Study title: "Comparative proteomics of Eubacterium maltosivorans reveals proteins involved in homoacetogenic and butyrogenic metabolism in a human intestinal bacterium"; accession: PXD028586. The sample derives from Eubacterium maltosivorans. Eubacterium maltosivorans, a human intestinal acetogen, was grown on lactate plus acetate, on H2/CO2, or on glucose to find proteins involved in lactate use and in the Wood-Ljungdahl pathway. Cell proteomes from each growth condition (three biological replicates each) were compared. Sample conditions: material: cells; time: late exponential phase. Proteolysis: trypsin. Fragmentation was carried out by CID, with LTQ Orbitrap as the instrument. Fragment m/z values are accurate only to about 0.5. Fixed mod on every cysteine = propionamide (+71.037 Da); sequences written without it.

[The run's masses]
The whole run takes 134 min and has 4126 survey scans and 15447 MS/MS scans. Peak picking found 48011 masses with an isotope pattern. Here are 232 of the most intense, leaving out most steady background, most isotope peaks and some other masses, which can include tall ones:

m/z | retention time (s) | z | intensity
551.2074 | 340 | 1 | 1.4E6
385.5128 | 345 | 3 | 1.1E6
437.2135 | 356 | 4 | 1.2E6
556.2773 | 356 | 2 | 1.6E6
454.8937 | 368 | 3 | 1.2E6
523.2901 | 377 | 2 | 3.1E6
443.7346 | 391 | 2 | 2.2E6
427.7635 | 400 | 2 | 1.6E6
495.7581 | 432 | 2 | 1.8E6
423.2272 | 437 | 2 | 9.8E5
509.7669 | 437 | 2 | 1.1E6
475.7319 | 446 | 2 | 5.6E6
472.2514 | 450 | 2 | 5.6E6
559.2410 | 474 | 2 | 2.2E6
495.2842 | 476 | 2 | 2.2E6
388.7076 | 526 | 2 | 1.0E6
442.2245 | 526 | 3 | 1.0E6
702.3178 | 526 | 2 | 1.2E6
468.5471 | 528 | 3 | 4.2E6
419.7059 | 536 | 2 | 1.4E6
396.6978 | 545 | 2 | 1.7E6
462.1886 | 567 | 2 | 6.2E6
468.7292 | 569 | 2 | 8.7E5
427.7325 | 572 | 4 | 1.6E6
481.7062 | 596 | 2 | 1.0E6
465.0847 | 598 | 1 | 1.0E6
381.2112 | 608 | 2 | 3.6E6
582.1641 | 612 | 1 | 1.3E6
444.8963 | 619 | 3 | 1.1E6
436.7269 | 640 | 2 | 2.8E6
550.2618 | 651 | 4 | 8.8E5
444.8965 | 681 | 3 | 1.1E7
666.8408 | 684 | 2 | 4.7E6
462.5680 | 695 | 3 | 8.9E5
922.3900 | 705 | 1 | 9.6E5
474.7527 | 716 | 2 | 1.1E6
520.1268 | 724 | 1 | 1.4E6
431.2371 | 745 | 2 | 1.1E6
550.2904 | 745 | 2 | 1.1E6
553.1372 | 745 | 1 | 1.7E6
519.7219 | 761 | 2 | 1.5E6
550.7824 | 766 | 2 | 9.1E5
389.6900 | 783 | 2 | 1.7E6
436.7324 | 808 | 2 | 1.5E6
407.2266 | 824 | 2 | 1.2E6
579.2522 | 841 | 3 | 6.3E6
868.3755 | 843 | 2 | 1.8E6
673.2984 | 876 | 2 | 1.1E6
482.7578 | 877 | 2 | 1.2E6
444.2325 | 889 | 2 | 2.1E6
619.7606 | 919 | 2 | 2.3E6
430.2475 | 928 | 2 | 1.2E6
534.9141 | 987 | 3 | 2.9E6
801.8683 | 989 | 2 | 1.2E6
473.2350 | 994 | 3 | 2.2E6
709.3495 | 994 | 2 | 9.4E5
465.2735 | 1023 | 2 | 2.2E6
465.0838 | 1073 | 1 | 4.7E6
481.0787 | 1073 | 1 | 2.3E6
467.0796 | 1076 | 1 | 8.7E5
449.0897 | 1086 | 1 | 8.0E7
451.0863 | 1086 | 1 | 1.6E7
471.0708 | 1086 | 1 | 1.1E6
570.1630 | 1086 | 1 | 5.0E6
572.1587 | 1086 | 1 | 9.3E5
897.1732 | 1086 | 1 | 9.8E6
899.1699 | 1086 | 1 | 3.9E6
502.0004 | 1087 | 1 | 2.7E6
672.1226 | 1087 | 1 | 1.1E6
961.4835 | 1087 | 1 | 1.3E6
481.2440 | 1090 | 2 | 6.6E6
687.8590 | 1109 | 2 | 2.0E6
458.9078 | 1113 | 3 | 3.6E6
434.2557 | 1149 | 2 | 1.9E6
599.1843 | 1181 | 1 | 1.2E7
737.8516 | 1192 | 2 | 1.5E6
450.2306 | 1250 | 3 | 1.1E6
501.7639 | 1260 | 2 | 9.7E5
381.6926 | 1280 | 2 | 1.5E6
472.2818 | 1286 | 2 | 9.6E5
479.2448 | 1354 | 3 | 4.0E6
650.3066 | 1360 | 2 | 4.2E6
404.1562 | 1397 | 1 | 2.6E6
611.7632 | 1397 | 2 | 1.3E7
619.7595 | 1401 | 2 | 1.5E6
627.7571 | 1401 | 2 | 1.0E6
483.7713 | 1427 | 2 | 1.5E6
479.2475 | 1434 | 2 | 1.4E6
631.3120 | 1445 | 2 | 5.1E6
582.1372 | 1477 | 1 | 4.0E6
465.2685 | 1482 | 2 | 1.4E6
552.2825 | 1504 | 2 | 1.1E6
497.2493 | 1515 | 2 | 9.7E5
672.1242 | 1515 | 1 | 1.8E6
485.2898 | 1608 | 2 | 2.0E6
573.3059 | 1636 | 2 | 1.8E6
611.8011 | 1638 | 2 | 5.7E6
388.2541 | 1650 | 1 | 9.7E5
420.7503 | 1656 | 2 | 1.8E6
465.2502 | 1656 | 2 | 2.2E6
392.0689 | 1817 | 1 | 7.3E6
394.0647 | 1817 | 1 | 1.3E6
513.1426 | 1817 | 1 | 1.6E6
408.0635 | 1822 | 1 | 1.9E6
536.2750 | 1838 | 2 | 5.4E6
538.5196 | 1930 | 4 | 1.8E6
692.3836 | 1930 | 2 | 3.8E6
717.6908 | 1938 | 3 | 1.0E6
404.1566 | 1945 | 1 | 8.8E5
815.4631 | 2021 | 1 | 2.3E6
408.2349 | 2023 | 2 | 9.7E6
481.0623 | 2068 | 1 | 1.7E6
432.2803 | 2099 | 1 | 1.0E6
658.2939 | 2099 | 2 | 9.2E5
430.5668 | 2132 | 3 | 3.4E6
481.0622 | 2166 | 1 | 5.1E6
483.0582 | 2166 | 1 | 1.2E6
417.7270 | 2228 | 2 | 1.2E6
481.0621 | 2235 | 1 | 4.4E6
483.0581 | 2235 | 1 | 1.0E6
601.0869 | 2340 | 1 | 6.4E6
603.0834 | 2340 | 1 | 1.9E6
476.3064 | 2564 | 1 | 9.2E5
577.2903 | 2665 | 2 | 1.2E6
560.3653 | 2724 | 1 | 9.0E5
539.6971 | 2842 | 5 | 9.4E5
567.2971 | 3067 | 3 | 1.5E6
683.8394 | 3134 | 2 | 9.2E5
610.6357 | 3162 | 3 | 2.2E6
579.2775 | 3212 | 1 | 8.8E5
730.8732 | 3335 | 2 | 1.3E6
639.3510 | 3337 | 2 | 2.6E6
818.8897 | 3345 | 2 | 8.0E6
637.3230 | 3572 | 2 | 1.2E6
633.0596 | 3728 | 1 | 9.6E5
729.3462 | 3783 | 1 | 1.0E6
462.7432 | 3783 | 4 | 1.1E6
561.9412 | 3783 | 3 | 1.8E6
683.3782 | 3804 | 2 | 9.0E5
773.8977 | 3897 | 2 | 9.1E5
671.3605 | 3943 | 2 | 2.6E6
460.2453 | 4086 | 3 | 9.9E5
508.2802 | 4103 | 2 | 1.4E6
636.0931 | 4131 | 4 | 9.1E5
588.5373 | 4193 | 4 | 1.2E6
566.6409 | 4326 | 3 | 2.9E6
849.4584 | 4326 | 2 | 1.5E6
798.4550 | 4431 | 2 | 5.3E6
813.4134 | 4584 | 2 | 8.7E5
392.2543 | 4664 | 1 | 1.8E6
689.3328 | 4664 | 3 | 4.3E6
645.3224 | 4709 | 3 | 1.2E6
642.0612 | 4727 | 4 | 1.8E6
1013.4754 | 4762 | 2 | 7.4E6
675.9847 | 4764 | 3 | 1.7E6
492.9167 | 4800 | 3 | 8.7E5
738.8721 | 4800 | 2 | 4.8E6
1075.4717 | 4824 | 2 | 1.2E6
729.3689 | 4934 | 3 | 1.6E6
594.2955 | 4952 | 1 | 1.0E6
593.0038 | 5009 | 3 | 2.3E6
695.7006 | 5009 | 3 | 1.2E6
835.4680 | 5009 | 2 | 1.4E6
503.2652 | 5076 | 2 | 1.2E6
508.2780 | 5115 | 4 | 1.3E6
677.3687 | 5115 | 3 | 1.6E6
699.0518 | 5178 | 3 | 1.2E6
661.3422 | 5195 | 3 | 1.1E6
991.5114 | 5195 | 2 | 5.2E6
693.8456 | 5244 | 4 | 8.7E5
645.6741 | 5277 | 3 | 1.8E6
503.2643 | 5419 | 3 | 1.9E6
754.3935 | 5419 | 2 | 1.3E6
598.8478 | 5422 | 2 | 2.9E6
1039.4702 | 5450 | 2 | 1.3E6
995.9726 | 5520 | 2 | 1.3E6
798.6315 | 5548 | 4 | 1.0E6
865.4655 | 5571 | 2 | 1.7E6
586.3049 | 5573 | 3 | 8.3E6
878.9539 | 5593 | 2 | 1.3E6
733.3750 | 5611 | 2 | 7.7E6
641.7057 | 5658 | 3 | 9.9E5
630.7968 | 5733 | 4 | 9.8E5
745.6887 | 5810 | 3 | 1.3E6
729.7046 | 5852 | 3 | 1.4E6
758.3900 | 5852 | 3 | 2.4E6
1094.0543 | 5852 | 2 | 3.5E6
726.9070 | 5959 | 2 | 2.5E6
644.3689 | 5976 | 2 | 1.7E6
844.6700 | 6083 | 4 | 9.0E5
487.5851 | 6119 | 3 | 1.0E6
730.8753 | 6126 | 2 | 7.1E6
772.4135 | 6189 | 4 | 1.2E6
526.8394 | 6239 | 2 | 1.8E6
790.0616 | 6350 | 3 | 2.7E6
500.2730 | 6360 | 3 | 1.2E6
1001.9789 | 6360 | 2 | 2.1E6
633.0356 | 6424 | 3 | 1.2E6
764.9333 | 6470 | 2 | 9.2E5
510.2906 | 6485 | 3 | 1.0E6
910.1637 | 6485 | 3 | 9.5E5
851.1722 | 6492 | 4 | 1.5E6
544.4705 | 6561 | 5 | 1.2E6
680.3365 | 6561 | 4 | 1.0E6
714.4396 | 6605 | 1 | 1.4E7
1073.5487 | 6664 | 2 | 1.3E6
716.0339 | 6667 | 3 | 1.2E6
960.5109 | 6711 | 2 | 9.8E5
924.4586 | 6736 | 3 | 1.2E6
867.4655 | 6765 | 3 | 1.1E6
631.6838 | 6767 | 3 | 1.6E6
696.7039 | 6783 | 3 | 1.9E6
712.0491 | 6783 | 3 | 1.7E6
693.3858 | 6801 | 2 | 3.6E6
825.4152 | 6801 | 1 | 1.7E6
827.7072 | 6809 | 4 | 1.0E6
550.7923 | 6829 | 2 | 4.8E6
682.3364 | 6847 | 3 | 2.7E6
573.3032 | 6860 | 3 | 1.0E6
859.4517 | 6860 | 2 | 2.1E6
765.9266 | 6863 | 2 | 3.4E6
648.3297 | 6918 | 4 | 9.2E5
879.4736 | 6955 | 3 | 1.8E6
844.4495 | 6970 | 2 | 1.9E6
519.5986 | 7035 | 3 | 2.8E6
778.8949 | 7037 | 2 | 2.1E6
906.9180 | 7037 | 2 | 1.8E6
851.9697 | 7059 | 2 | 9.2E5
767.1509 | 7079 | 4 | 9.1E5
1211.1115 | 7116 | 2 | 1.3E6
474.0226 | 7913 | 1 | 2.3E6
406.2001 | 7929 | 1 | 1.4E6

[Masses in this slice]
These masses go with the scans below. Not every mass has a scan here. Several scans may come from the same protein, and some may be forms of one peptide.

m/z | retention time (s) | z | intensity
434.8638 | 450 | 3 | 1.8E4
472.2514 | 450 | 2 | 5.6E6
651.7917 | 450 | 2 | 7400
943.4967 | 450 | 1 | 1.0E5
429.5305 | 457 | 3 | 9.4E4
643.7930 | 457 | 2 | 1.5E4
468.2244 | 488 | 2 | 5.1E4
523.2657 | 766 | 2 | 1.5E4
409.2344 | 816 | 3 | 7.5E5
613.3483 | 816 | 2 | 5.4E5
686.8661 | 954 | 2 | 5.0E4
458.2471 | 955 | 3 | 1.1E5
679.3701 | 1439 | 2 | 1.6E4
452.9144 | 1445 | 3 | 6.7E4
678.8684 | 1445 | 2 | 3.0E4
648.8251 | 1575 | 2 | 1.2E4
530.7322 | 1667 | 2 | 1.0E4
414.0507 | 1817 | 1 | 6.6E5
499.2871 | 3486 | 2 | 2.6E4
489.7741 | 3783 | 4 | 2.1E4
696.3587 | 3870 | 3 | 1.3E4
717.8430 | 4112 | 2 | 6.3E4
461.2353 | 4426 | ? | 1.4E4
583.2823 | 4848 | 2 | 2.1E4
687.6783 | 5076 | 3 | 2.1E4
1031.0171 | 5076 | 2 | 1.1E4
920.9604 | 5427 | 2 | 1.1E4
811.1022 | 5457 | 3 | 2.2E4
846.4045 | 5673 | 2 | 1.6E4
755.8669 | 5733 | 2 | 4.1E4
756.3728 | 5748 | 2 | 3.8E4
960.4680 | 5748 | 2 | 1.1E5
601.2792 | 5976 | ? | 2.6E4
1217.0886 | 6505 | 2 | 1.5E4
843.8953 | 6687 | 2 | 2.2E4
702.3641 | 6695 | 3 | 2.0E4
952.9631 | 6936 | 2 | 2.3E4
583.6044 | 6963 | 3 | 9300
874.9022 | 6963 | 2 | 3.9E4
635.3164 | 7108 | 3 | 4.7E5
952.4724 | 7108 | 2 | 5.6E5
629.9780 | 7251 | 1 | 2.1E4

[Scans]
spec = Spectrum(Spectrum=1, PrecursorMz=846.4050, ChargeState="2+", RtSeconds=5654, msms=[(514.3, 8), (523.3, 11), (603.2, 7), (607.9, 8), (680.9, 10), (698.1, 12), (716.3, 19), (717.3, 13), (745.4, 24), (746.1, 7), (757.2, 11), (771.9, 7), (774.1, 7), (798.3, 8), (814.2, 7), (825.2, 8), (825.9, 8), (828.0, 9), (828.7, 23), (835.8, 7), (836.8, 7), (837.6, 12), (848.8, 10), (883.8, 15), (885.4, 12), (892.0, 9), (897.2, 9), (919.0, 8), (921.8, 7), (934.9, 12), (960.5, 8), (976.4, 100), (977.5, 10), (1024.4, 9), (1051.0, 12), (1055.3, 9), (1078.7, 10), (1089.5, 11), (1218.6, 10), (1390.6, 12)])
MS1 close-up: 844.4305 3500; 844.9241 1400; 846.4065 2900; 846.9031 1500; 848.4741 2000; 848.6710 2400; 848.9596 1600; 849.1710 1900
Marked peaks:
- y5, 523.3
- b6, 603.2
- b7, 716.3
- y14²⁺, 745.4
- precursor-H2O²⁺, 837.6
- y9, 976.4
- y9 13C, 977.5
- y10, 1089.5
- y11, 1218.6
- y13, 1390.6
Assignment: TTVGDELPNLEGGMMK - 90%
Protein: BIG2 domain-containing protein (CPZ25_008880, A0A4P9C7E5)

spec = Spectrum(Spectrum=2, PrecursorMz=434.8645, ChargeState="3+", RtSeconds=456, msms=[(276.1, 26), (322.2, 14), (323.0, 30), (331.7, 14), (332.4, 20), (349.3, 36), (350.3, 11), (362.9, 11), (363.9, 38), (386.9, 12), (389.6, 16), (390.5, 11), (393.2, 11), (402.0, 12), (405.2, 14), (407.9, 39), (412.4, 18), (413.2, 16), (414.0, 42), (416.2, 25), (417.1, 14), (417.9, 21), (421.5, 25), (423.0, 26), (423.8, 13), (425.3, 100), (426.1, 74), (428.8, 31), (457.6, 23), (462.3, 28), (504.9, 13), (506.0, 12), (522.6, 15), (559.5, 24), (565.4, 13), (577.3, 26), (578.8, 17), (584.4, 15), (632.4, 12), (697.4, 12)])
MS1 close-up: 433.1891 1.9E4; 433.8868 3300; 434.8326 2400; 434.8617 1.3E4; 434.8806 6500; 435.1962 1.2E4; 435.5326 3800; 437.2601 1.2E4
Marked peaks:
- y2, 276.1
- b3, 322.2
- y6²⁺, 362.9
- b6²⁺, 363.9
- y3, 405.2
- precursor-H2O³⁺, 428.8
- y4, 462.3
- y5, 577.3
Assignment: LAHQEM[+15.9949]DGETR - 99%
Protein: tryptophan synthase (CPZ25_019830, A0A4P9CFC6)

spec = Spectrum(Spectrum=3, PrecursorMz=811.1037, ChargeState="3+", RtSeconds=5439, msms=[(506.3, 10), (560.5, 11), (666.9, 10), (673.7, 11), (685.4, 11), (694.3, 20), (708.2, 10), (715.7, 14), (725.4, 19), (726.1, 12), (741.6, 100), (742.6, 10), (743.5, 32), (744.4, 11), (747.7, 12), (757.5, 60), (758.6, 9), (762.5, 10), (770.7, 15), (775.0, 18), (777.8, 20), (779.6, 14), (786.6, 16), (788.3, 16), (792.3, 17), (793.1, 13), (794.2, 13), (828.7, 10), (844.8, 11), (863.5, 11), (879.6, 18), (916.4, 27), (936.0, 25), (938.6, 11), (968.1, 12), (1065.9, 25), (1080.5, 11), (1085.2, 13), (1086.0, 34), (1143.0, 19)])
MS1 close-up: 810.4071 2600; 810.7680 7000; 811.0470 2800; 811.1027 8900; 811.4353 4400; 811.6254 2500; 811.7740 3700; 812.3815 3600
Marked peaks:
- y6, 560.5
- b16²⁺, 786.6
- b18²⁺, 879.6
- y10, 916.4
- b19²⁺, 936.0
- b22²⁺, 1086.0
Assignment: ALAVAAAPTKTDYLQGDAIDLAGGK with an M+1 precursor - 70%
Protein: BIG2 domain-containing protein (CPZ25_008880, A0A4P9C7E5), if the peptide is right

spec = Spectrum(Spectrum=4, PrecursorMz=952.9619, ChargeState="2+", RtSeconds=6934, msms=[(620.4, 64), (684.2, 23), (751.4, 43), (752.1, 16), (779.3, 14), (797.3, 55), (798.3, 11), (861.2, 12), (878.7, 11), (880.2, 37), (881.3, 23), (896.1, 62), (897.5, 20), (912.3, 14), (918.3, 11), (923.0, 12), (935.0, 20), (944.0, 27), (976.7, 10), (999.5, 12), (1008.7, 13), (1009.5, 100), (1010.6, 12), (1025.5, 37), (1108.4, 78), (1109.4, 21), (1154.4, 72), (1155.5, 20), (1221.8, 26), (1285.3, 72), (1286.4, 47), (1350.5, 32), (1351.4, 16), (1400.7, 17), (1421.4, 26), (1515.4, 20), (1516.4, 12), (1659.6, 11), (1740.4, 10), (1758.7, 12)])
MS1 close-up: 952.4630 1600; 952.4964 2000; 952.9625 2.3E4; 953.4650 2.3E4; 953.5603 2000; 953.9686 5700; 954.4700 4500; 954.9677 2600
Marked peaks:
- y6, 620.4
- b7, 684.2
- y7, 751.4
- b8-H2O, 779.3
- b8, 797.3
- b8 13C, 798.3
- y16²⁺, 861.2
- y8, 880.2
- y8 13C, 881.3
- y17²⁺ or b9, 896.1
- precursor-H2O²⁺, 944.0
- y9, 1009.5
- y9 13C, 1010.6
- b10, 1025.5
- y10, 1108.4
- y10 13C, 1109.4
- b11, 1154.4
- b11 13C, 1155.5
- b12, 1285.3
- b12 13C, 1286.4
- y12, 1350.5
- y12 13C, 1351.4
- b13, 1400.7
- y13, 1421.4
- b14, 1515.4
- b14 13C, 1516.4
- b16, 1659.6
- b17, 1758.7
Assignment: LAEGLAEIVEEMN[+0.9840]DGSVK - 98%
Protein: phosphoenolpyruvate--glycerone phosphotransferase (CPZ25_014545, A0A4P9CCB3)

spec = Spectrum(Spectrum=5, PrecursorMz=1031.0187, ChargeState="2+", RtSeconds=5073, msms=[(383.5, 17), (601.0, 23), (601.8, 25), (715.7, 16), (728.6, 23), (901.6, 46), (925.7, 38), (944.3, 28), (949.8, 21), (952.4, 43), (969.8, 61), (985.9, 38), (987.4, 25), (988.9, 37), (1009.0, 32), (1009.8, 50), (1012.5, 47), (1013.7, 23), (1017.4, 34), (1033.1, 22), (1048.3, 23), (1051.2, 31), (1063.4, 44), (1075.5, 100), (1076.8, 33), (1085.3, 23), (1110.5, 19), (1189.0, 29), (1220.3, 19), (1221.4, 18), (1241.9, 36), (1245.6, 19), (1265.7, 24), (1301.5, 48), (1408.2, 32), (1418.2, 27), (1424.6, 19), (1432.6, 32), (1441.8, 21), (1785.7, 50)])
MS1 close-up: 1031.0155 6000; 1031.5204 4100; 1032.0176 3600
Marked peaks:
- y8, 901.6
- y10, 1075.5
- y12, 1301.5
- y13, 1432.6
- b17, 1785.7
Assignment: LQGENSMLISSVSNPVETR - 99%
Protein: Rad50/SbcC-type AAA domain-containing protein (CPZ25_017125, A0A4V1GME2)

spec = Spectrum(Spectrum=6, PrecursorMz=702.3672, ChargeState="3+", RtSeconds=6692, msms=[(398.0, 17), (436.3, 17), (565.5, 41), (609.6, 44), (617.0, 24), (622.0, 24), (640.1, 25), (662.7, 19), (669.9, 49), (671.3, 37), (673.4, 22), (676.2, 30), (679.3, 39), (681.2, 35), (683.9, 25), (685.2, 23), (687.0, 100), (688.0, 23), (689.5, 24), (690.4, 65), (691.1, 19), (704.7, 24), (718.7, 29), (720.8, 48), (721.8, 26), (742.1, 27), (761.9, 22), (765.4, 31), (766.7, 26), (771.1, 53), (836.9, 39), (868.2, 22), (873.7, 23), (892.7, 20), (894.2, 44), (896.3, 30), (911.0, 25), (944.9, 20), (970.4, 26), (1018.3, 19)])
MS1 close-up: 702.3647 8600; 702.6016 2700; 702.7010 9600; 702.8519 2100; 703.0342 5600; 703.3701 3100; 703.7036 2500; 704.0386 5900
Marked peaks:
- y3, 436.3
- b7 or b13²⁺, 671.3
- b15-H2O²⁺, 761.9
- y6, 765.4
- b15²⁺, 771.1
- y7, 894.2
Assignment: IGTSAIKIQDAIESLEDCK - 60%
Protein: phosphoenolpyruvate--glycerone phosphotransferase (CPZ25_014545, A0A4P9CCB3), if the peptide is right

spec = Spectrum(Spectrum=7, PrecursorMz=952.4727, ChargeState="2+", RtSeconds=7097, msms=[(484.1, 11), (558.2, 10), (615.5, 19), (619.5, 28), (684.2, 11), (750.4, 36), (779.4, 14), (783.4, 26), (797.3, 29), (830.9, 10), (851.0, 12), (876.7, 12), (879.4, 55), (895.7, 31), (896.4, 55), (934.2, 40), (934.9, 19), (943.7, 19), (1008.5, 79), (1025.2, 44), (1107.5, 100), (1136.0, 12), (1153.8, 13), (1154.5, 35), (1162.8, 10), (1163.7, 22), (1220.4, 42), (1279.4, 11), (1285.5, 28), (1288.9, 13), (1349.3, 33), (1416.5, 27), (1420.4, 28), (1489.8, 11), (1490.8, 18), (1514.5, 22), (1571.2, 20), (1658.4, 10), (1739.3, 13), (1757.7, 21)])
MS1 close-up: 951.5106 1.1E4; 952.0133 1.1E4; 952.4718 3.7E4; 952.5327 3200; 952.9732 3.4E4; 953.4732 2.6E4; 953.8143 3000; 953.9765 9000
Relative to scan 4, this peptide measures about 0.98 Da lighter. Recurring here: that scan's b7, b8, b10, b11 and b12.
Marked peaks:
- b5, 484.1
- y6, 619.5
- b7, 684.2
- y7, 750.4
- b8-H2O, 779.4
- b8, 797.3
- y8, 879.4
- y17²⁺, 895.7
- b9, 896.4
- precursor-H2O²⁺, 943.7
- y9, 1008.5
- b10, 1025.2
- y10, 1107.5
- b11, 1154.5
- y11, 1220.4
- b12, 1285.5
- y12, 1349.3
- y13, 1420.4
- b14, 1514.5
- b16, 1658.4
- b17, 1757.7
Assignment: LAEGLAEIVEEMNDGSVK - 99%
Protein: phosphoenolpyruvate--glycerone phosphotransferase (CPZ25_014545, A0A4P9CCB3)

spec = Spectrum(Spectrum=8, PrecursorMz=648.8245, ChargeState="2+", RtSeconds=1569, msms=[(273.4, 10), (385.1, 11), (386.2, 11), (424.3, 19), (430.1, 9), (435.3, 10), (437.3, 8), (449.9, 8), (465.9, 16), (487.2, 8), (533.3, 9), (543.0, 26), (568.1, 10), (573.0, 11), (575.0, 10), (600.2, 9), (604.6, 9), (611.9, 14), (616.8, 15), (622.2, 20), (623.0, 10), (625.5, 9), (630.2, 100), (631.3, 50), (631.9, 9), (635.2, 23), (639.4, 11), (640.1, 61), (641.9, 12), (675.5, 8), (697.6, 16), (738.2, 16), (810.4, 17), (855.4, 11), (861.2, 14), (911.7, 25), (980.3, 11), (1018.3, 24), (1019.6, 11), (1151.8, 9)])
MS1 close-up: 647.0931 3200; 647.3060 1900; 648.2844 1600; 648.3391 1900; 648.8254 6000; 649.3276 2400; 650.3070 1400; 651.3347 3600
Marked peaks:
- b4, 386.2
- y4, 424.3
- b9²⁺, 437.3
- b5, 487.2
- b6, 600.2
- precursor-H2O²⁺, 640.1
- y7, 697.6
- y8, 810.4
- y9, 911.7
Assignment: AGEQTLTATYGGK - 90%
Protein: BIG2 domain-containing protein (CPZ25_008880, A0A4P9C7E5)

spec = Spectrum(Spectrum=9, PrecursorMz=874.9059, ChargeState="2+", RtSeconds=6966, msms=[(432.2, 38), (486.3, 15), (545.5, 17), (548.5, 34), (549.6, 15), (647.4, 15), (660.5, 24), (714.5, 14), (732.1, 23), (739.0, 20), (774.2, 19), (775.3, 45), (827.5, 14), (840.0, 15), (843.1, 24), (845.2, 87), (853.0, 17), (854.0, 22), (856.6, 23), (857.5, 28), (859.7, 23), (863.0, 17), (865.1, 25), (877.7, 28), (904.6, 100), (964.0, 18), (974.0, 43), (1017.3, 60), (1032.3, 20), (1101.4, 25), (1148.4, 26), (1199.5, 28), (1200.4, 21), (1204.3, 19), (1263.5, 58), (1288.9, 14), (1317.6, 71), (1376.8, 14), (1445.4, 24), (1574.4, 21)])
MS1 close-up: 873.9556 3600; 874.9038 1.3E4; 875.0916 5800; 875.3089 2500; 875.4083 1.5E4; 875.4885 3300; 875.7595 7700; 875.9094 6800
Marked peaks:
- y3, 432.2
- b5, 486.3
- b7, 732.1
- y6, 775.3
- b8, 845.2
- y7, 904.6
- y8, 1017.3
- y9, 1148.4
- b11, 1204.3
- y10, 1263.5
- b12, 1317.6
- b13, 1445.4
- b14, 1574.4
Assignment: AETAIDMLEDDLQER - 99%
Protein: phosphoenolpyruvate--glycerone phosphotransferase (CPZ25_014545, A0A4P9CCB3)

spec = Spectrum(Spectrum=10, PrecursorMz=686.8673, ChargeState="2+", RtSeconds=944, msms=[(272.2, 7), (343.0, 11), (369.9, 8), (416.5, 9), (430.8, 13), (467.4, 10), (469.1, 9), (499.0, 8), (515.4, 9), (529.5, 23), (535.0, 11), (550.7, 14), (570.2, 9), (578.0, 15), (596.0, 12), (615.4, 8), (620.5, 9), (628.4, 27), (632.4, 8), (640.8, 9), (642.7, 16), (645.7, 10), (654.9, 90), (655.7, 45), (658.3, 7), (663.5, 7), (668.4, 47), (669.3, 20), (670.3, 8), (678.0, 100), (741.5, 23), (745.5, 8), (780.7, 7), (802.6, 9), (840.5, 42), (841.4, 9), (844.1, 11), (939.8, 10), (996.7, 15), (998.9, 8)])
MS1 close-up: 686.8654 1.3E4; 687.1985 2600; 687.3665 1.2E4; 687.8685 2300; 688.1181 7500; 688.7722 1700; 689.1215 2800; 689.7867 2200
Marked peaks:
- y10²⁺, 499.0
- b6-H2O, 515.4
- y5, 529.5
- b11²⁺, 535.0
- y12²⁺, 578.0
- b7-NH3, 615.4
- y6, 628.4
- b7, 632.4
- precursor-H2O²⁺, 678.0
- y7, 741.5
- b8, 745.5
- y8, 840.5
- y8 13C, 841.4
- y9, 939.8
- y10, 996.7
Assignment: M[+15.9949]AGTGVVIVSHSAK - 99%
Protein: phosphoenolpyruvate--glycerone phosphotransferase (CPZ25_014545, A0A4P9CCB3)

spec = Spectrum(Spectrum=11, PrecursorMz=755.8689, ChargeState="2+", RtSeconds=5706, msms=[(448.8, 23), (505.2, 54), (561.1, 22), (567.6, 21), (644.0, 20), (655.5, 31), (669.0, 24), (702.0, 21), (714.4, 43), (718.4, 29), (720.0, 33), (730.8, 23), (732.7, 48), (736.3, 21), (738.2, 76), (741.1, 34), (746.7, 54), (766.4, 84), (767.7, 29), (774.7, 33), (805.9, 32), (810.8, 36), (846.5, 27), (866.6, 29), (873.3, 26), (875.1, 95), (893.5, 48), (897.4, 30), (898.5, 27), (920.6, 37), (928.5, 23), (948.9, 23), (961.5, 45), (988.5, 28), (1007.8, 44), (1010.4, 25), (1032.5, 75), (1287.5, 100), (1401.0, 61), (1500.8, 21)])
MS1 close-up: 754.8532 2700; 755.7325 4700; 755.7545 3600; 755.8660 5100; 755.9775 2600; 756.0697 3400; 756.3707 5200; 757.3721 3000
Marked peaks:
- y5, 505.2
- precursor-H2O²⁺, 746.7
- y8, 846.5
- b8, 893.5
- y9, 961.5
- b9-H2O, 988.5
- y10, 1032.5
Assignment: EGYEADDIIGTLSK - 90%
Protein: DNA polymerase I (polA, A0A4P9CBY3)

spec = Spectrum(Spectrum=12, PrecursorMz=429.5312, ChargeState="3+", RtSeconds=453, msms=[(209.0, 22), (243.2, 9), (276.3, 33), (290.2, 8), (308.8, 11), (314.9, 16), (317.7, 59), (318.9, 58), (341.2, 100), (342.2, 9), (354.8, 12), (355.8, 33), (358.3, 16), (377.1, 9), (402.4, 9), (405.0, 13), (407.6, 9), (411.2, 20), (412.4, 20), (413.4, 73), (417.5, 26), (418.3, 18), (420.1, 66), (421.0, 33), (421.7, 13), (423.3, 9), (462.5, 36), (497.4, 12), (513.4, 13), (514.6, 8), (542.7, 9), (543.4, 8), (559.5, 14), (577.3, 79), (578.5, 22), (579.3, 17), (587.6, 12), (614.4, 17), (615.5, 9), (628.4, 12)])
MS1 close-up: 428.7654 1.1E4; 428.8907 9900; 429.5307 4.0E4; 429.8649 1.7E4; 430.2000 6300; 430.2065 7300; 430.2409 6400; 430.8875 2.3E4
Compared with scan 2, this peptide measures about 16.00 Da lighter. The peaks in common include scan 2's y2, y4 and y5. Shifted by that mass, divided by the ion's charge: that scan's b6²⁺ to 355.8, y6²⁺ to 354.8.
Marked peaks:
- y2, 276.3
- b5²⁺, 290.2
- y6²⁺, 354.8
- b6²⁺, 355.8
- b7²⁺, 413.4
- y4, 462.5
- y5, 577.3
- y5 13C, 578.5
- y10²⁺, 587.6
Assignment: LAHQEMDGETR - 99%
Protein: tryptophan synthase (CPZ25_019830, A0A4P9CFC6)

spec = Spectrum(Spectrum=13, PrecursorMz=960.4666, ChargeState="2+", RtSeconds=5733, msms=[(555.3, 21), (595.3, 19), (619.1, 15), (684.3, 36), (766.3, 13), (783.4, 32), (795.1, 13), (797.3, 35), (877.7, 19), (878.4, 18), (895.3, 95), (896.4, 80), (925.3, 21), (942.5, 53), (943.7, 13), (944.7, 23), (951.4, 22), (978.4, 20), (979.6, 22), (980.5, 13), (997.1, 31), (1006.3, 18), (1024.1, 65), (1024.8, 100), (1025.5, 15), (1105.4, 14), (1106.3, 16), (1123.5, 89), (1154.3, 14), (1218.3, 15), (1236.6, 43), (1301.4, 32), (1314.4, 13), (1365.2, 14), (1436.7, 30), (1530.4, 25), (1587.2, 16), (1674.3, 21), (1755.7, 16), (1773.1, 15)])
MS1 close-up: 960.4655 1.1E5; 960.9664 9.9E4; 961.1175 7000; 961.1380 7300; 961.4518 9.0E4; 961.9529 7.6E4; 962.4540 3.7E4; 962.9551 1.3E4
Relative to scan 7, this peptide measures about 15.99 Da heavier. Recurring here: that scan's b7, b8, b10 and y6. Moved by the same mass: scan 7's b12 to 1301.4, b14 to 1530.4, y7 to 766.3, y8 to 895.3, y9 to 1024.1.
Marked peaks:
- b6, 555.3
- y6, 619.1
- b7, 684.3
- y7, 766.3
- y15-H2O²⁺, 795.1
- b8, 797.3
- b9-H2O or y8-NH3, 878.4
- y8, 895.3
- precursor-H2O²⁺, 951.4
- y9-H2O, 1006.3
- y9, 1024.1
- b10, 1025.5
- y10-H2O, 1105.4
- y10-NH3, 1106.3
- y10, 1123.5
- y11, 1236.6
- b12, 1301.4
- y13, 1436.7
- b14, 1530.4
- b17-H2O, 1755.7
Assignment: LAEGLAEIVEEM[+15.9949]NDGSVK - 99%
Protein: phosphoenolpyruvate--glycerone phosphotransferase (CPZ25_014545, A0A4P9CCB3)

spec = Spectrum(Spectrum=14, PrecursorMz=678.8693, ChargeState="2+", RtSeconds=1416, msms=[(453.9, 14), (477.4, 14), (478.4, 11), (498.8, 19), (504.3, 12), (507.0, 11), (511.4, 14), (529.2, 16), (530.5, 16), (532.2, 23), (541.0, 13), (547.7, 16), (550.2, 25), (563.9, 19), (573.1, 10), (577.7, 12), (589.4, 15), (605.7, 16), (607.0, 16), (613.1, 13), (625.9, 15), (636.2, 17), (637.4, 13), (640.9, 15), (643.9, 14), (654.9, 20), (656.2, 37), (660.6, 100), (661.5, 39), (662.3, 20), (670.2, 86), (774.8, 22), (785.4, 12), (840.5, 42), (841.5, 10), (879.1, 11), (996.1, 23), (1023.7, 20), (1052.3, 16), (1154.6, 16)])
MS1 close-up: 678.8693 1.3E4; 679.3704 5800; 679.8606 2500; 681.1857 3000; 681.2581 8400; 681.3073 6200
Compared with scan 10, this peptide measures about 16.00 Da lighter. Recurring here: scan 10's y5, y8 and y10²⁺.
Marked peaks:
- y10²⁺, 498.8
- y5, 529.2
- precursor-H2O²⁺, 670.2
- y8, 840.5
- y8 13C, 841.5
- y12, 1154.6
Assignment: MAGTGVVIVSHSAK - 99%
Protein: phosphoenolpyruvate--glycerone phosphotransferase (CPZ25_014545, A0A4P9CCB3)

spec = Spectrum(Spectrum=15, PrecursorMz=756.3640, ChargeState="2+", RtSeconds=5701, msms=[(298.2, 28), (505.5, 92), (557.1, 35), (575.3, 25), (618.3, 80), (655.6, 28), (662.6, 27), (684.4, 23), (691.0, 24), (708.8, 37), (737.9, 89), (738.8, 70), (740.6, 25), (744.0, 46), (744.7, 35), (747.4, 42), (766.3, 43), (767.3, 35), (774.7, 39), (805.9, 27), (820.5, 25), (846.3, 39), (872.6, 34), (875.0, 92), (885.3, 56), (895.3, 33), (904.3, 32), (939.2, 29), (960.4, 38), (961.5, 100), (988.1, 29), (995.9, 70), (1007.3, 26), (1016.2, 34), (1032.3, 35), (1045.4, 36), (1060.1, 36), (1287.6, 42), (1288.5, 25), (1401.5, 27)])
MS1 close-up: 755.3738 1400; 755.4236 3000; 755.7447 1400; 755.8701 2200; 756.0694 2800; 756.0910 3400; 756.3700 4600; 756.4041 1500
Marked peaks:
- y5, 505.5
- y6, 618.3
- y12²⁺, 662.6
- y8, 846.3
- y9, 961.5
- y10, 1032.3
- b10-H2O, 1045.4
Assignment: EGYEADDIIGTLSK with an M+1 precursor - 99%
Protein: DNA polymerase I (polA, A0A4P9CBY3)

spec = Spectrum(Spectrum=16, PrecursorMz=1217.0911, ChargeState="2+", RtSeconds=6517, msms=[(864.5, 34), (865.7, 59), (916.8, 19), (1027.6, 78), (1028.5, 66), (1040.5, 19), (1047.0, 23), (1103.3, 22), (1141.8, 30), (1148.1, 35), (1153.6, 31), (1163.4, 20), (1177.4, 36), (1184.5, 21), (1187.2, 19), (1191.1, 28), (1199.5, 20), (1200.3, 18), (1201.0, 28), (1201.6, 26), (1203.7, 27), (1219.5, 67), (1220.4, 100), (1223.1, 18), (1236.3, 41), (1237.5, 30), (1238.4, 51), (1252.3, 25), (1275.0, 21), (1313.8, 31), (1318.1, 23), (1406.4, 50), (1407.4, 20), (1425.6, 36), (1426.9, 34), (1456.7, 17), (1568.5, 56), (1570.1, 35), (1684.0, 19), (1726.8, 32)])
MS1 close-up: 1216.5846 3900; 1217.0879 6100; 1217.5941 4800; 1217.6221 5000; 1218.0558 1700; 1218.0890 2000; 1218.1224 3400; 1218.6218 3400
Marked peaks:
- y15²⁺ or a8, 864.5
- y7, 865.7
- y9, 1141.8
- b11-H2O, 1203.7
- y11, 1313.8
- y12, 1426.9
Assignment: IYDNVTGEDITALYPYDN[+0.9840]VTR - 30%; IYDNVTGEDITALYPYDNVTR with an M+1 precursor - 10%
Protein: Rad50/SbcC-type AAA domain-containing protein (CPZ25_017125, A0A4V1GME2), if the peptide is right

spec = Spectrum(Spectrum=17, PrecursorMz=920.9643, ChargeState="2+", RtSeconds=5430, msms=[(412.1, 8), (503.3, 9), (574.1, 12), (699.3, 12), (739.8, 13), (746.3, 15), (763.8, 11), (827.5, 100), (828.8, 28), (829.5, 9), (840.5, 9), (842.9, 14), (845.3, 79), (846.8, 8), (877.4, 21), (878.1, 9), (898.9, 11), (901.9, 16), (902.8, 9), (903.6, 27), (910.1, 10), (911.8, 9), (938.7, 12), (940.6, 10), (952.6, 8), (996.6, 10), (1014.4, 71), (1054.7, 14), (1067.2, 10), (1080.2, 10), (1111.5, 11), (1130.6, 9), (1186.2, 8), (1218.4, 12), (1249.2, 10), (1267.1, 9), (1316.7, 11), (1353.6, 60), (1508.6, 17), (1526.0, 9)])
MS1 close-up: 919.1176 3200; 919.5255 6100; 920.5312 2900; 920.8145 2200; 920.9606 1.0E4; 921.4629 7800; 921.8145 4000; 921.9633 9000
Marked peaks:
- y5, 503.3
- y6, 574.1
- y9, 827.5
- precursor-H2O²⁺, 911.8
- y10, 940.6
- b10, 1014.4
- y11, 1054.7
- b11, 1111.5
- y14, 1353.6
- b16, 1508.6
- y16, 1526.0
Assignment: ALMGDPSDNIPGVAGIGEK - 99%
Protein: DNA polymerase I (polA, A0A4P9CBY3)

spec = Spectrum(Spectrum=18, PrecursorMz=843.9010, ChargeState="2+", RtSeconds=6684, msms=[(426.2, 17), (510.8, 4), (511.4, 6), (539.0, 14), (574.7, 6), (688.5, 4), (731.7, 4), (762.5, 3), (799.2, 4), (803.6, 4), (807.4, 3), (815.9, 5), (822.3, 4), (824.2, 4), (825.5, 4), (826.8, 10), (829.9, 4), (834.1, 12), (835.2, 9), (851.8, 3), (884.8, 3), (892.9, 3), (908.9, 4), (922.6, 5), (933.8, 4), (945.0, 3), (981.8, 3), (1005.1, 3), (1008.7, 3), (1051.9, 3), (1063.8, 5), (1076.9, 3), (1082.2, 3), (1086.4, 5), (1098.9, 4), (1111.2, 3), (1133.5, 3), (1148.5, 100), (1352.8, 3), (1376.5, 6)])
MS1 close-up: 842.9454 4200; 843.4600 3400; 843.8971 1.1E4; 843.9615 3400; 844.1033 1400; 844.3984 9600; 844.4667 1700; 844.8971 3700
Marked peaks:
- b3, 426.2
- b4, 539.0
- y9²⁺, 574.7
- y12²⁺, 762.5
- y6-H2O, 807.4
- y6, 825.5
- y7, 922.6
- y9, 1148.5
- y11, 1376.5
Assignment: YFDIPEPVQEMYR - 99%
Protein: tryptophan synthase (CPZ25_019830, A0A4P9CFC6)

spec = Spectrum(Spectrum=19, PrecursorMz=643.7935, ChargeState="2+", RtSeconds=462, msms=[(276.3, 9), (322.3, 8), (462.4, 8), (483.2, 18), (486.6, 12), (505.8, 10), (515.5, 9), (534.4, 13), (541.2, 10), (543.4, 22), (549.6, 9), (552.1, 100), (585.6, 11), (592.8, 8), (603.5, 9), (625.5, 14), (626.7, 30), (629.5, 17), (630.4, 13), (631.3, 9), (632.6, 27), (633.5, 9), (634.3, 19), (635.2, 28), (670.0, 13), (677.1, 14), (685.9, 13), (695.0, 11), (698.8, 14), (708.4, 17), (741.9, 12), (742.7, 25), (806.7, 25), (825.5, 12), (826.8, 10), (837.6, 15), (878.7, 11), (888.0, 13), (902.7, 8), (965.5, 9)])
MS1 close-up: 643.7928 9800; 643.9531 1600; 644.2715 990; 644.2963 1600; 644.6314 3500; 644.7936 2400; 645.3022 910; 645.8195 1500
Against scan 2, this peptide measures about 16.00 Da lighter. Recurring here: scan 2's b3, y2 and y4.
Marked peaks:
- y2, 276.3
- b3, 322.3
- y4, 462.4
- y9²⁺, 552.1
- y6, 708.4
- b7, 825.5
- y7, 837.6
- y8, 965.5
Assignment: LAHQEMDGETR - 99%
Protein: tryptophan synthase (CPZ25_019830, A0A4P9CFC6)

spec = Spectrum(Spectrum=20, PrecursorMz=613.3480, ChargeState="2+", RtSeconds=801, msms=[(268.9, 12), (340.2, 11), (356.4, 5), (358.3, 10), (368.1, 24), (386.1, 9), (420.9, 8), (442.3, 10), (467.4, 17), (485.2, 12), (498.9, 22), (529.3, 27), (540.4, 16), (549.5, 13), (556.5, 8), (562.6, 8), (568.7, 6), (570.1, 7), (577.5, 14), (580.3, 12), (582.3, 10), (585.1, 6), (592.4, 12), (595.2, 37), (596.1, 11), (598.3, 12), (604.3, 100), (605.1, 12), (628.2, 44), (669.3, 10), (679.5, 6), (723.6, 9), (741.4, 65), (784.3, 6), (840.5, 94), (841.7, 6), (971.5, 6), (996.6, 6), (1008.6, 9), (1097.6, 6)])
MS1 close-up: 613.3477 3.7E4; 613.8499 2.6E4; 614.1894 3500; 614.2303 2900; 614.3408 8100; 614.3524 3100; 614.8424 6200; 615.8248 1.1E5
Compared with scan 14, this peptide measures about 131.04 Da lighter. Shared peaks include that scan's y5, y8 and y10²⁺.
Marked peaks:
- a5, 358.3
- b5-H2O, 368.1
- b5, 386.1
- y8²⁺, 420.9
- y4, 442.3
- b6, 485.2
- y10²⁺, 498.9
- y5, 529.3
- b12²⁺ or y11-H2O²⁺, 540.4
- y11²⁺, 549.5
- b7-H2O, 580.3
- b7, 598.3
- precursor-H2O²⁺, 604.3
- y6, 628.2
- b8-H2O, 679.5
- y7, 741.4
- b9, 784.3
- y8, 840.5
- y10, 996.6
- b11, 1008.6
- y11, 1097.6
Assignment: AGTGVVIVSHSAK - 99%
Protein: phosphoenolpyruvate--glycerone phosphotransferase (CPZ25_014545, A0A4P9CCB3)

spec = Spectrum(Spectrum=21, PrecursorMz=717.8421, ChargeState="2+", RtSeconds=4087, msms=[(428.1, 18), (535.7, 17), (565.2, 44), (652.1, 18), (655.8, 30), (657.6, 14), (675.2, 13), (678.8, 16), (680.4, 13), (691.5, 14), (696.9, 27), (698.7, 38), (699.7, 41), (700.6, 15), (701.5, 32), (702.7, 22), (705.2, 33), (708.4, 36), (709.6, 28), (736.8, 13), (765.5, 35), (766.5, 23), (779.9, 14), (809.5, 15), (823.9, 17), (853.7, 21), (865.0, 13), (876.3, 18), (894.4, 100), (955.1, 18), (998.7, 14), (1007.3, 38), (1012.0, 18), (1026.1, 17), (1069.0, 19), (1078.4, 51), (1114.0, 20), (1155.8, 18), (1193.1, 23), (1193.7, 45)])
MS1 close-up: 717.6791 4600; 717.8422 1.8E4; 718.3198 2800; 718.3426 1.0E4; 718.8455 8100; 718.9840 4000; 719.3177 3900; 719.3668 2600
Marked peaks:
- b4, 428.1
- y4, 565.2
- precursor-H2O²⁺, 708.4
- y6, 765.5
- y7-H2O, 876.3
- y7, 894.4
- y8, 1007.3
- y9, 1078.4
- y10, 1193.7
Assignment: IQDAIESLEDCK - 99%
Protein: phosphoenolpyruvate--glycerone phosphotransferase (CPZ25_014545, A0A4P9CCB3)

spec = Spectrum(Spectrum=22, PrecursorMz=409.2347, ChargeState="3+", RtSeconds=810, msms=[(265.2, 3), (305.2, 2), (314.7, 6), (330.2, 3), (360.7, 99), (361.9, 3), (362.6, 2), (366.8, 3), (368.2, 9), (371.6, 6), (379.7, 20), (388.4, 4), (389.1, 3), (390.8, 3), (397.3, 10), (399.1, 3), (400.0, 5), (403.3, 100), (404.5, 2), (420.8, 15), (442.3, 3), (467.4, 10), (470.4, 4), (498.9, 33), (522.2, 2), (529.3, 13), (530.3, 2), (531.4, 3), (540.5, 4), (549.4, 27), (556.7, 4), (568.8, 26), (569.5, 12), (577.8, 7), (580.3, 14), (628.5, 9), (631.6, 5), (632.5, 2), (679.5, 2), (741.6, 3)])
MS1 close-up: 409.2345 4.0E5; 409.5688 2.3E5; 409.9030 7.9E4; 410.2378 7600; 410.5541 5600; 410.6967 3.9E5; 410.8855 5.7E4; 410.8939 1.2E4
The same neutral mass as scan 20, in a different charge state and at about the same time. The peaks in common include that scan's y4, y5, y6, y8²⁺, y10²⁺ and y11²⁺.
Marked peaks:
- y3, 305.2
- y6²⁺, 314.7
- y11-H2O³⁺ or b12³⁺, 360.7
- b5-H2O, 368.2
- precursor-H2O³⁺, 403.3
- y8²⁺, 420.8
- y4, 442.3
- y9²⁺, 470.4
- y10²⁺, 498.9
- y5, 529.3
- y5 13C, 530.3
- y11²⁺, 549.4
- y12-H2O²⁺, 568.8
- y12²⁺, 577.8
- b7-H2O, 580.3
- y6, 628.5
Assignment: AGTGVVIVSHSAK - 99%
Protein: phosphoenolpyruvate--glycerone phosphotransferase (CPZ25_014545, A0A4P9CCB3)

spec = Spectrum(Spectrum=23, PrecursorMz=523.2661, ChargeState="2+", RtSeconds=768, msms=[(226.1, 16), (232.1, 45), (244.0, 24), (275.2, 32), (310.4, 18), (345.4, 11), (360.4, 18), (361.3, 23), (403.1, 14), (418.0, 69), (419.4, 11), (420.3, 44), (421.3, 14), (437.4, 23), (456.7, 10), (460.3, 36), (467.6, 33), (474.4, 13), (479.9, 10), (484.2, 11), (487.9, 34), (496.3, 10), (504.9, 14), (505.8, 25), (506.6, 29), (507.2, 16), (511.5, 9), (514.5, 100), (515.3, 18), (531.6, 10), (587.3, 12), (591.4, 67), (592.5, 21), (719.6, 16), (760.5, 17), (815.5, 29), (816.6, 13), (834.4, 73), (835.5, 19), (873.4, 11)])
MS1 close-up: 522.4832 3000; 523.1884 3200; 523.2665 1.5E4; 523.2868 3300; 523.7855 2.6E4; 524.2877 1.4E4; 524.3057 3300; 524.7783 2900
Marked peaks:
- y3, 345.4
- y8²⁺, 437.4
- y4, 474.4
- y9²⁺, 487.9
- precursor-H2O²⁺, 514.5
- y7, 760.5
- y8, 873.4
Assignment: ATINDGEAVR - 99%
Protein: BIG2 domain-containing protein (CPZ25_008880, A0A4P9C7E5)

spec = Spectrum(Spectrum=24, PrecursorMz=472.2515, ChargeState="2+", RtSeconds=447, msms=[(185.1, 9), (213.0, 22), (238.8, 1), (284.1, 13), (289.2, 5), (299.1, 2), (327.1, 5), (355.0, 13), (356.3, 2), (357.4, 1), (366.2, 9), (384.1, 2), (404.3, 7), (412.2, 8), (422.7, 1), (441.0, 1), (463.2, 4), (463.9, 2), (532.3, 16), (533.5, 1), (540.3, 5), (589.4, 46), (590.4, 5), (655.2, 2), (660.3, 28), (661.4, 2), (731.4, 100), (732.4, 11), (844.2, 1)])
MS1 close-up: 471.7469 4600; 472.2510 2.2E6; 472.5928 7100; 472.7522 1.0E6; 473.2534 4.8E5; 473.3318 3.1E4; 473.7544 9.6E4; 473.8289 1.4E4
Marked peaks:
- a2, 185.1
- b2, 213.0
- b3, 284.1
- y3, 289.2
- a4, 327.1
- b4, 355.0
- y9²⁺, 366.2
- y4, 404.3
- b5, 412.2
- precursor-H2O²⁺, 463.2
- y6, 532.3
- y6 13C, 533.5
- b7, 540.3
- y7, 589.4
- y7 13C, 590.4
- y8, 660.3
- y8 13C, 661.4
- y9, 731.4
- y9 13C, 732.4
Assignment: VIAAGGADGGR - 99%
Protein: phosphoenolpyruvate--glycerone phosphotransferase (CPZ25_014545, A0A4P9CCB3)

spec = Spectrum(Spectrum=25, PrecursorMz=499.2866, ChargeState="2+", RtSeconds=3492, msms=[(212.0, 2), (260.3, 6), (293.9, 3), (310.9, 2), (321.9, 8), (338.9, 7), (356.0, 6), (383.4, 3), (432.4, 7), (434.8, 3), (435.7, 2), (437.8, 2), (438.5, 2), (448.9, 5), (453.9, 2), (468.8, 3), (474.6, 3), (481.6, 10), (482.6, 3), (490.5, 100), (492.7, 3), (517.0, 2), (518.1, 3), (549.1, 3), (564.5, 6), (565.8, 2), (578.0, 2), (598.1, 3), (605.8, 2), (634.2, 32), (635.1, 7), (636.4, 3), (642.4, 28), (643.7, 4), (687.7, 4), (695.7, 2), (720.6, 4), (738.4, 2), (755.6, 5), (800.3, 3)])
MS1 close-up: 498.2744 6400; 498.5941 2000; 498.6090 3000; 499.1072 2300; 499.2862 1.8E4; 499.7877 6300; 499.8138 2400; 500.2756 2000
Marked peaks:
- y2, 260.3
- y4, 432.4
- precursor-H2O²⁺, 490.5
- y6, 642.4
- b7, 738.4
- y7, 755.6
Assignment: QNLPLGDLK - 98%
Protein: Rad50/SbcC-type AAA domain-containing protein (CPZ25_017125, A0A4V1GME2)

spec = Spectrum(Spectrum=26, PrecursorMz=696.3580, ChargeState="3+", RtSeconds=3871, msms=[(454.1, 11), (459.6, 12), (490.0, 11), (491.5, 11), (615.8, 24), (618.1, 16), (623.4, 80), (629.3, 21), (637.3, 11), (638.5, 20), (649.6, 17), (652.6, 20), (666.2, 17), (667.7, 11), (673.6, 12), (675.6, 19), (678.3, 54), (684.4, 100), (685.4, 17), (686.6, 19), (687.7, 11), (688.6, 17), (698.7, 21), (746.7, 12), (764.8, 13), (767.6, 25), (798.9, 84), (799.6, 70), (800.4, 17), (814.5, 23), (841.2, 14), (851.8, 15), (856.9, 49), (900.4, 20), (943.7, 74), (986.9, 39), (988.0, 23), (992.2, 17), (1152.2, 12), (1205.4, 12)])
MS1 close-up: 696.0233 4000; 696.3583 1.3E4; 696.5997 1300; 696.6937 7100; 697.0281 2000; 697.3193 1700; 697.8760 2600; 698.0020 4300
Marked peaks:
- b5, 490.0
- y11²⁺, 637.3
- y12-H2O²⁺ or b7-NH3, 684.4
- y14²⁺, 798.9
- b8, 814.5
- y15²⁺, 856.9
- y16²⁺ or y8-NH3, 900.4
- y17²⁺, 943.7
- y18²⁺, 986.9
Assignment: LSSSDPNLQNIPVKTEMGR with an M+1 precursor - 65%; LSSSDPNLQN[+0.9840]IPVKTEMGR - 15%
Protein: DNA polymerase I (polA, A0A4P9CBY3), if the peptide is right

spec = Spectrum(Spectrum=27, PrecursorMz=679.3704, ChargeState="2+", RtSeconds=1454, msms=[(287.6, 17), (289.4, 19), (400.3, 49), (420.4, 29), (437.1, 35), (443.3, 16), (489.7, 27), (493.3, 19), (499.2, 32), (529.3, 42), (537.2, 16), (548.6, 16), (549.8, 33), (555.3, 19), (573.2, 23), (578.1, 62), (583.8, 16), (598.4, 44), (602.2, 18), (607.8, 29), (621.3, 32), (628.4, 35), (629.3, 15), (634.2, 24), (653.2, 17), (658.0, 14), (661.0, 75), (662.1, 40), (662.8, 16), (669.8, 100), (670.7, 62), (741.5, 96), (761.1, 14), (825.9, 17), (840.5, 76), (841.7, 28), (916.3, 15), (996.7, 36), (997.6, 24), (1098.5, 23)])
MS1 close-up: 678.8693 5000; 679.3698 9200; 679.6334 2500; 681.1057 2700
Marked peaks:
- b6-H2O or y10²⁺, 499.2
- y5, 529.3
- y12²⁺, 578.1
- b7-H2O, 598.4
- y6, 628.4
- y6 13C, 629.3
- precursor-H2O²⁺, 669.8
- y7, 741.5
- y8, 840.5
- y8 13C, 841.7
- y10, 996.7
- y10 13C, 997.6
Assignment: MAGTGVVIVSHSAK with an M+1 precursor - 80%
Protein: phosphoenolpyruvate--glycerone phosphotransferase (CPZ25_014545, A0A4P9CCB3), if the peptide is right

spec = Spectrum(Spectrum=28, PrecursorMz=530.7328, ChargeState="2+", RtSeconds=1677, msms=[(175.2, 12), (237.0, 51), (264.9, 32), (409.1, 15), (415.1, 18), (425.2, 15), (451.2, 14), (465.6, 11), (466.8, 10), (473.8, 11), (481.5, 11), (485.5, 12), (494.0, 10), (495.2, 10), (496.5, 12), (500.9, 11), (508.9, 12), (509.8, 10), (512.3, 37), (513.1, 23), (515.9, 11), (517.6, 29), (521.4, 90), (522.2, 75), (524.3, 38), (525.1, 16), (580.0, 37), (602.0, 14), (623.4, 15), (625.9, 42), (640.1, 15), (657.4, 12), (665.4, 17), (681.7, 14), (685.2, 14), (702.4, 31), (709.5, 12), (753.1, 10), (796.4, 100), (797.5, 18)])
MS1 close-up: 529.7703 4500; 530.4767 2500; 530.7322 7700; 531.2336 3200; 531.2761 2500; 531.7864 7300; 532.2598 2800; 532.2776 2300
Marked peaks:
- y1, 175.2
- a2, 237.0
- b2, 264.9
- y3, 451.2
- precursor-H2O²⁺, 521.4
- y4, 580.0
- y5, 709.5
- y6, 796.4
- y6 13C, 797.5
Assignment: TYSEEFER - 98%
Protein: Rad50/SbcC-type AAA domain-containing protein (CPZ25_017125, A0A4V1GME2)

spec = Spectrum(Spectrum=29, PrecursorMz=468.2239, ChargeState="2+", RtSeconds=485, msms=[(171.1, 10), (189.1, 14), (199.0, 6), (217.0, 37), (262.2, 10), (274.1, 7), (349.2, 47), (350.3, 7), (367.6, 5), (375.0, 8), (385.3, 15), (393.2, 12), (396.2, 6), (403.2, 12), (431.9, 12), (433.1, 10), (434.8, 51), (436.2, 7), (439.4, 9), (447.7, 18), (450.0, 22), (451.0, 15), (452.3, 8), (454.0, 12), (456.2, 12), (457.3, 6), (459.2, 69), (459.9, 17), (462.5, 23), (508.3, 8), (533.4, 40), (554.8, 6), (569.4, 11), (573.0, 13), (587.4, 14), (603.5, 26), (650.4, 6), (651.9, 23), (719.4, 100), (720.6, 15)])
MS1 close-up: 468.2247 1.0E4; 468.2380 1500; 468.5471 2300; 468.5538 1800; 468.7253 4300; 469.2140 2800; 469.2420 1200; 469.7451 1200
Marked peaks:
- a2, 189.1
- b2-H2O, 199.0
- b2, 217.0
- y2, 262.2
- b3, 274.1
- y3, 349.2
- y3 13C, 350.3
- b4-H2O, 385.3
- b4, 403.2
- b5-H2O, 456.2
- precursor-H2O²⁺, 459.2
- y4, 462.5
- y5, 533.4
- b6-H2O, 569.4
- b6, 587.4
- y7, 719.4
Assignment: SEGEALSSR - 99%
Protein: Rad50/SbcC-type AAA domain-containing protein (CPZ25_017125, A0A4V1GME2)

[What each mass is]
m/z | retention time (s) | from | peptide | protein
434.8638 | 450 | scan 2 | LAHQEM[+15.9949]DGETR | tryptophan synthase (A0A4P9CFC6)
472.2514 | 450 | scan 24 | VIAAGGADGGR | phosphoenolpyruvate--glycerone phosphotransferase (A0A4P9CCB3)
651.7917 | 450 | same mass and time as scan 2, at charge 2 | LAHQEM[+15.9949]DGETR | tryptophan synthase (A0A4P9CFC6)
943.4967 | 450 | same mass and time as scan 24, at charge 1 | VIAAGGADGGR | phosphoenolpyruvate--glycerone phosphotransferase (A0A4P9CCB3)
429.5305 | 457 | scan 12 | LAHQEMDGETR | tryptophan synthase (A0A4P9CFC6)
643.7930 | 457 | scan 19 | LAHQEMDGETR | tryptophan synthase (A0A4P9CFC6)
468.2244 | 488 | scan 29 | SEGEALSSR | Rad50/SbcC-type AAA domain-containing protein (A0A4V1GME2)
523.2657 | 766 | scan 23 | ATINDGEAVR | BIG2 domain-containing protein (A0A4P9C7E5)
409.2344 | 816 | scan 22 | AGTGVVIVSHSAK | phosphoenolpyruvate--glycerone phosphotransferase (A0A4P9CCB3)
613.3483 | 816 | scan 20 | AGTGVVIVSHSAK | phosphoenolpyruvate--glycerone phosphotransferase (A0A4P9CCB3)
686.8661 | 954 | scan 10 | M[+15.9949]AGTGVVIVSHSAK | phosphoenolpyruvate--glycerone phosphotransferase (A0A4P9CCB3)
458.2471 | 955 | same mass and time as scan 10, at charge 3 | M[+15.9949]AGTGVVIVSHSAK | phosphoenolpyruvate--glycerone phosphotransferase (A0A4P9CCB3)
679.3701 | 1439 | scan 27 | MAGTGVVIVSHSAK with an M+1 precursor (uncertain) | phosphoenolpyruvate--glycerone phosphotransferase (A0A4P9CCB3), if the peptide is right
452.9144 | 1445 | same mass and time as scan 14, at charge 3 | MAGTGVVIVSHSAK | phosphoenolpyruvate--glycerone phosphotransferase (A0A4P9CCB3)
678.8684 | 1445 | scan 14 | MAGTGVVIVSHSAK | phosphoenolpyruvate--glycerone phosphotransferase (A0A4P9CCB3)
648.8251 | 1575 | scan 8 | AGEQTLTATYGGK | BIG2 domain-containing protein (A0A4P9C7E5)
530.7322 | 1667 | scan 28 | TYSEEFER | Rad50/SbcC-type AAA domain-containing protein (A0A4V1GME2)
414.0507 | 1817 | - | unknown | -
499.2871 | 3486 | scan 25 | QNLPLGDLK | Rad50/SbcC-type AAA domain-containing protein (A0A4V1GME2)
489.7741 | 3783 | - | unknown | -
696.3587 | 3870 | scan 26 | LSSSDPNLQNIPVKTEMGR with an M+1 precursor (uncertain) | polA, if the peptide is right
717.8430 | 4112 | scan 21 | IQDAIESLEDCK | phosphoenolpyruvate--glycerone phosphotransferase (A0A4P9CCB3)
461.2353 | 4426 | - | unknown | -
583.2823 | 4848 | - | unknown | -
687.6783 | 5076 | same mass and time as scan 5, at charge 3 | LQGENSMLISSVSNPVETR | Rad50/SbcC-type AAA domain-containing protein (A0A4V1GME2)
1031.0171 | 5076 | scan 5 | LQGENSMLISSVSNPVETR | Rad50/SbcC-type AAA domain-containing protein (A0A4V1GME2)
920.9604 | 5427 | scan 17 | ALMGDPSDNIPGVAGIGEK | polA
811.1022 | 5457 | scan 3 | ALAVAAAPTKTDYLQGDAIDLAGGK with an M+1 precursor (uncertain) | BIG2 domain-containing protein (A0A4P9C7E5), if the peptide is right
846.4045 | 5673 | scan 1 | TTVGDELPNLEGGMMK | BIG2 domain-containing protein (A0A4P9C7E5)
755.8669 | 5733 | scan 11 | EGYEADDIIGTLSK | polA
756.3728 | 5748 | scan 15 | EGYEADDIIGTLSK with an M+1 precursor | polA
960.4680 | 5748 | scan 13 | LAEGLAEIVEEM[+15.9949]NDGSVK | phosphoenolpyruvate--glycerone phosphotransferase (A0A4P9CCB3)
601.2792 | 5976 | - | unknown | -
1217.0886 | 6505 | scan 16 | IYDNVTGEDITALYPYDN[+0.9840]VTR (only a guess) | Rad50/SbcC-type AAA domain-containing protein (A0A4V1GME2), if the peptide is right
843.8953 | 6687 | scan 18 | YFDIPEPVQEMYR | tryptophan synthase (A0A4P9CFC6)
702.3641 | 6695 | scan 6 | IGTSAIKIQDAIESLEDCK (uncertain) | phosphoenolpyruvate--glycerone phosphotransferase (A0A4P9CCB3), if the peptide is right
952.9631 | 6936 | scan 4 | LAEGLAEIVEEMN[+0.9840]DGSVK | phosphoenolpyruvate--glycerone phosphotransferase (A0A4P9CCB3)
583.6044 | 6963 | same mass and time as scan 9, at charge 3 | AETAIDMLEDDLQER | phosphoenolpyruvate--glycerone phosphotransferase (A0A4P9CCB3)
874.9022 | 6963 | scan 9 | AETAIDMLEDDLQER | phosphoenolpyruvate--glycerone phosphotransferase (A0A4P9CCB3)
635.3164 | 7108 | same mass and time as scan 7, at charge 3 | LAEGLAEIVEEMNDGSVK | phosphoenolpyruvate--glycerone phosphotransferase (A0A4P9CCB3)
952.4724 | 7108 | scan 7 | LAEGLAEIVEEMNDGSVK | phosphoenolpyruvate--glycerone phosphotransferase (A0A4P9CCB3)
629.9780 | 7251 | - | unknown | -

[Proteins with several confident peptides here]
- Scans 1, 8 and 23: 3 peptides of BIG2 domain-containing protein (CPZ25_008880, A0A4P9C7E5). These scans cover residues 356-381 and 398-410 of its 487 residues. Scan 3 may belong here too.
- Scans 2, 12, 18 and 19: 2 peptides of tryptophan synthase (CPZ25_019830, A0A4P9CFC6). These scans cover residues 55-78 of its 459 residues.
- Scans 4, 7, 9, 10, 13, 14, 20, 21, 22 and 24: 6 peptides of phosphoenolpyruvate--glycerone phosphotransferase (CPZ25_014545, A0A4P9CCB3). These scans cover residues 1-43, 51-62 and 77-91 of its 132 residues. Scans 6 and 27 may belong here too.
- Scans 5, 25, 28 and 29: 4 peptides of Rad50/SbcC-type AAA domain-containing protein (CPZ25_017125, A0A4V1GME2). These scans cover residues 59-66, 125-133, 273-281 and 614-632 of its 799 residues. Scan 16 may belong here too.
- Scans 11, 15 and 17: 2 peptides of DNA polymerase I (polA, A0A4P9CBY3). These scans cover residues 106-119 and 182-200 of its 885 residues. Scan 26 may belong here too.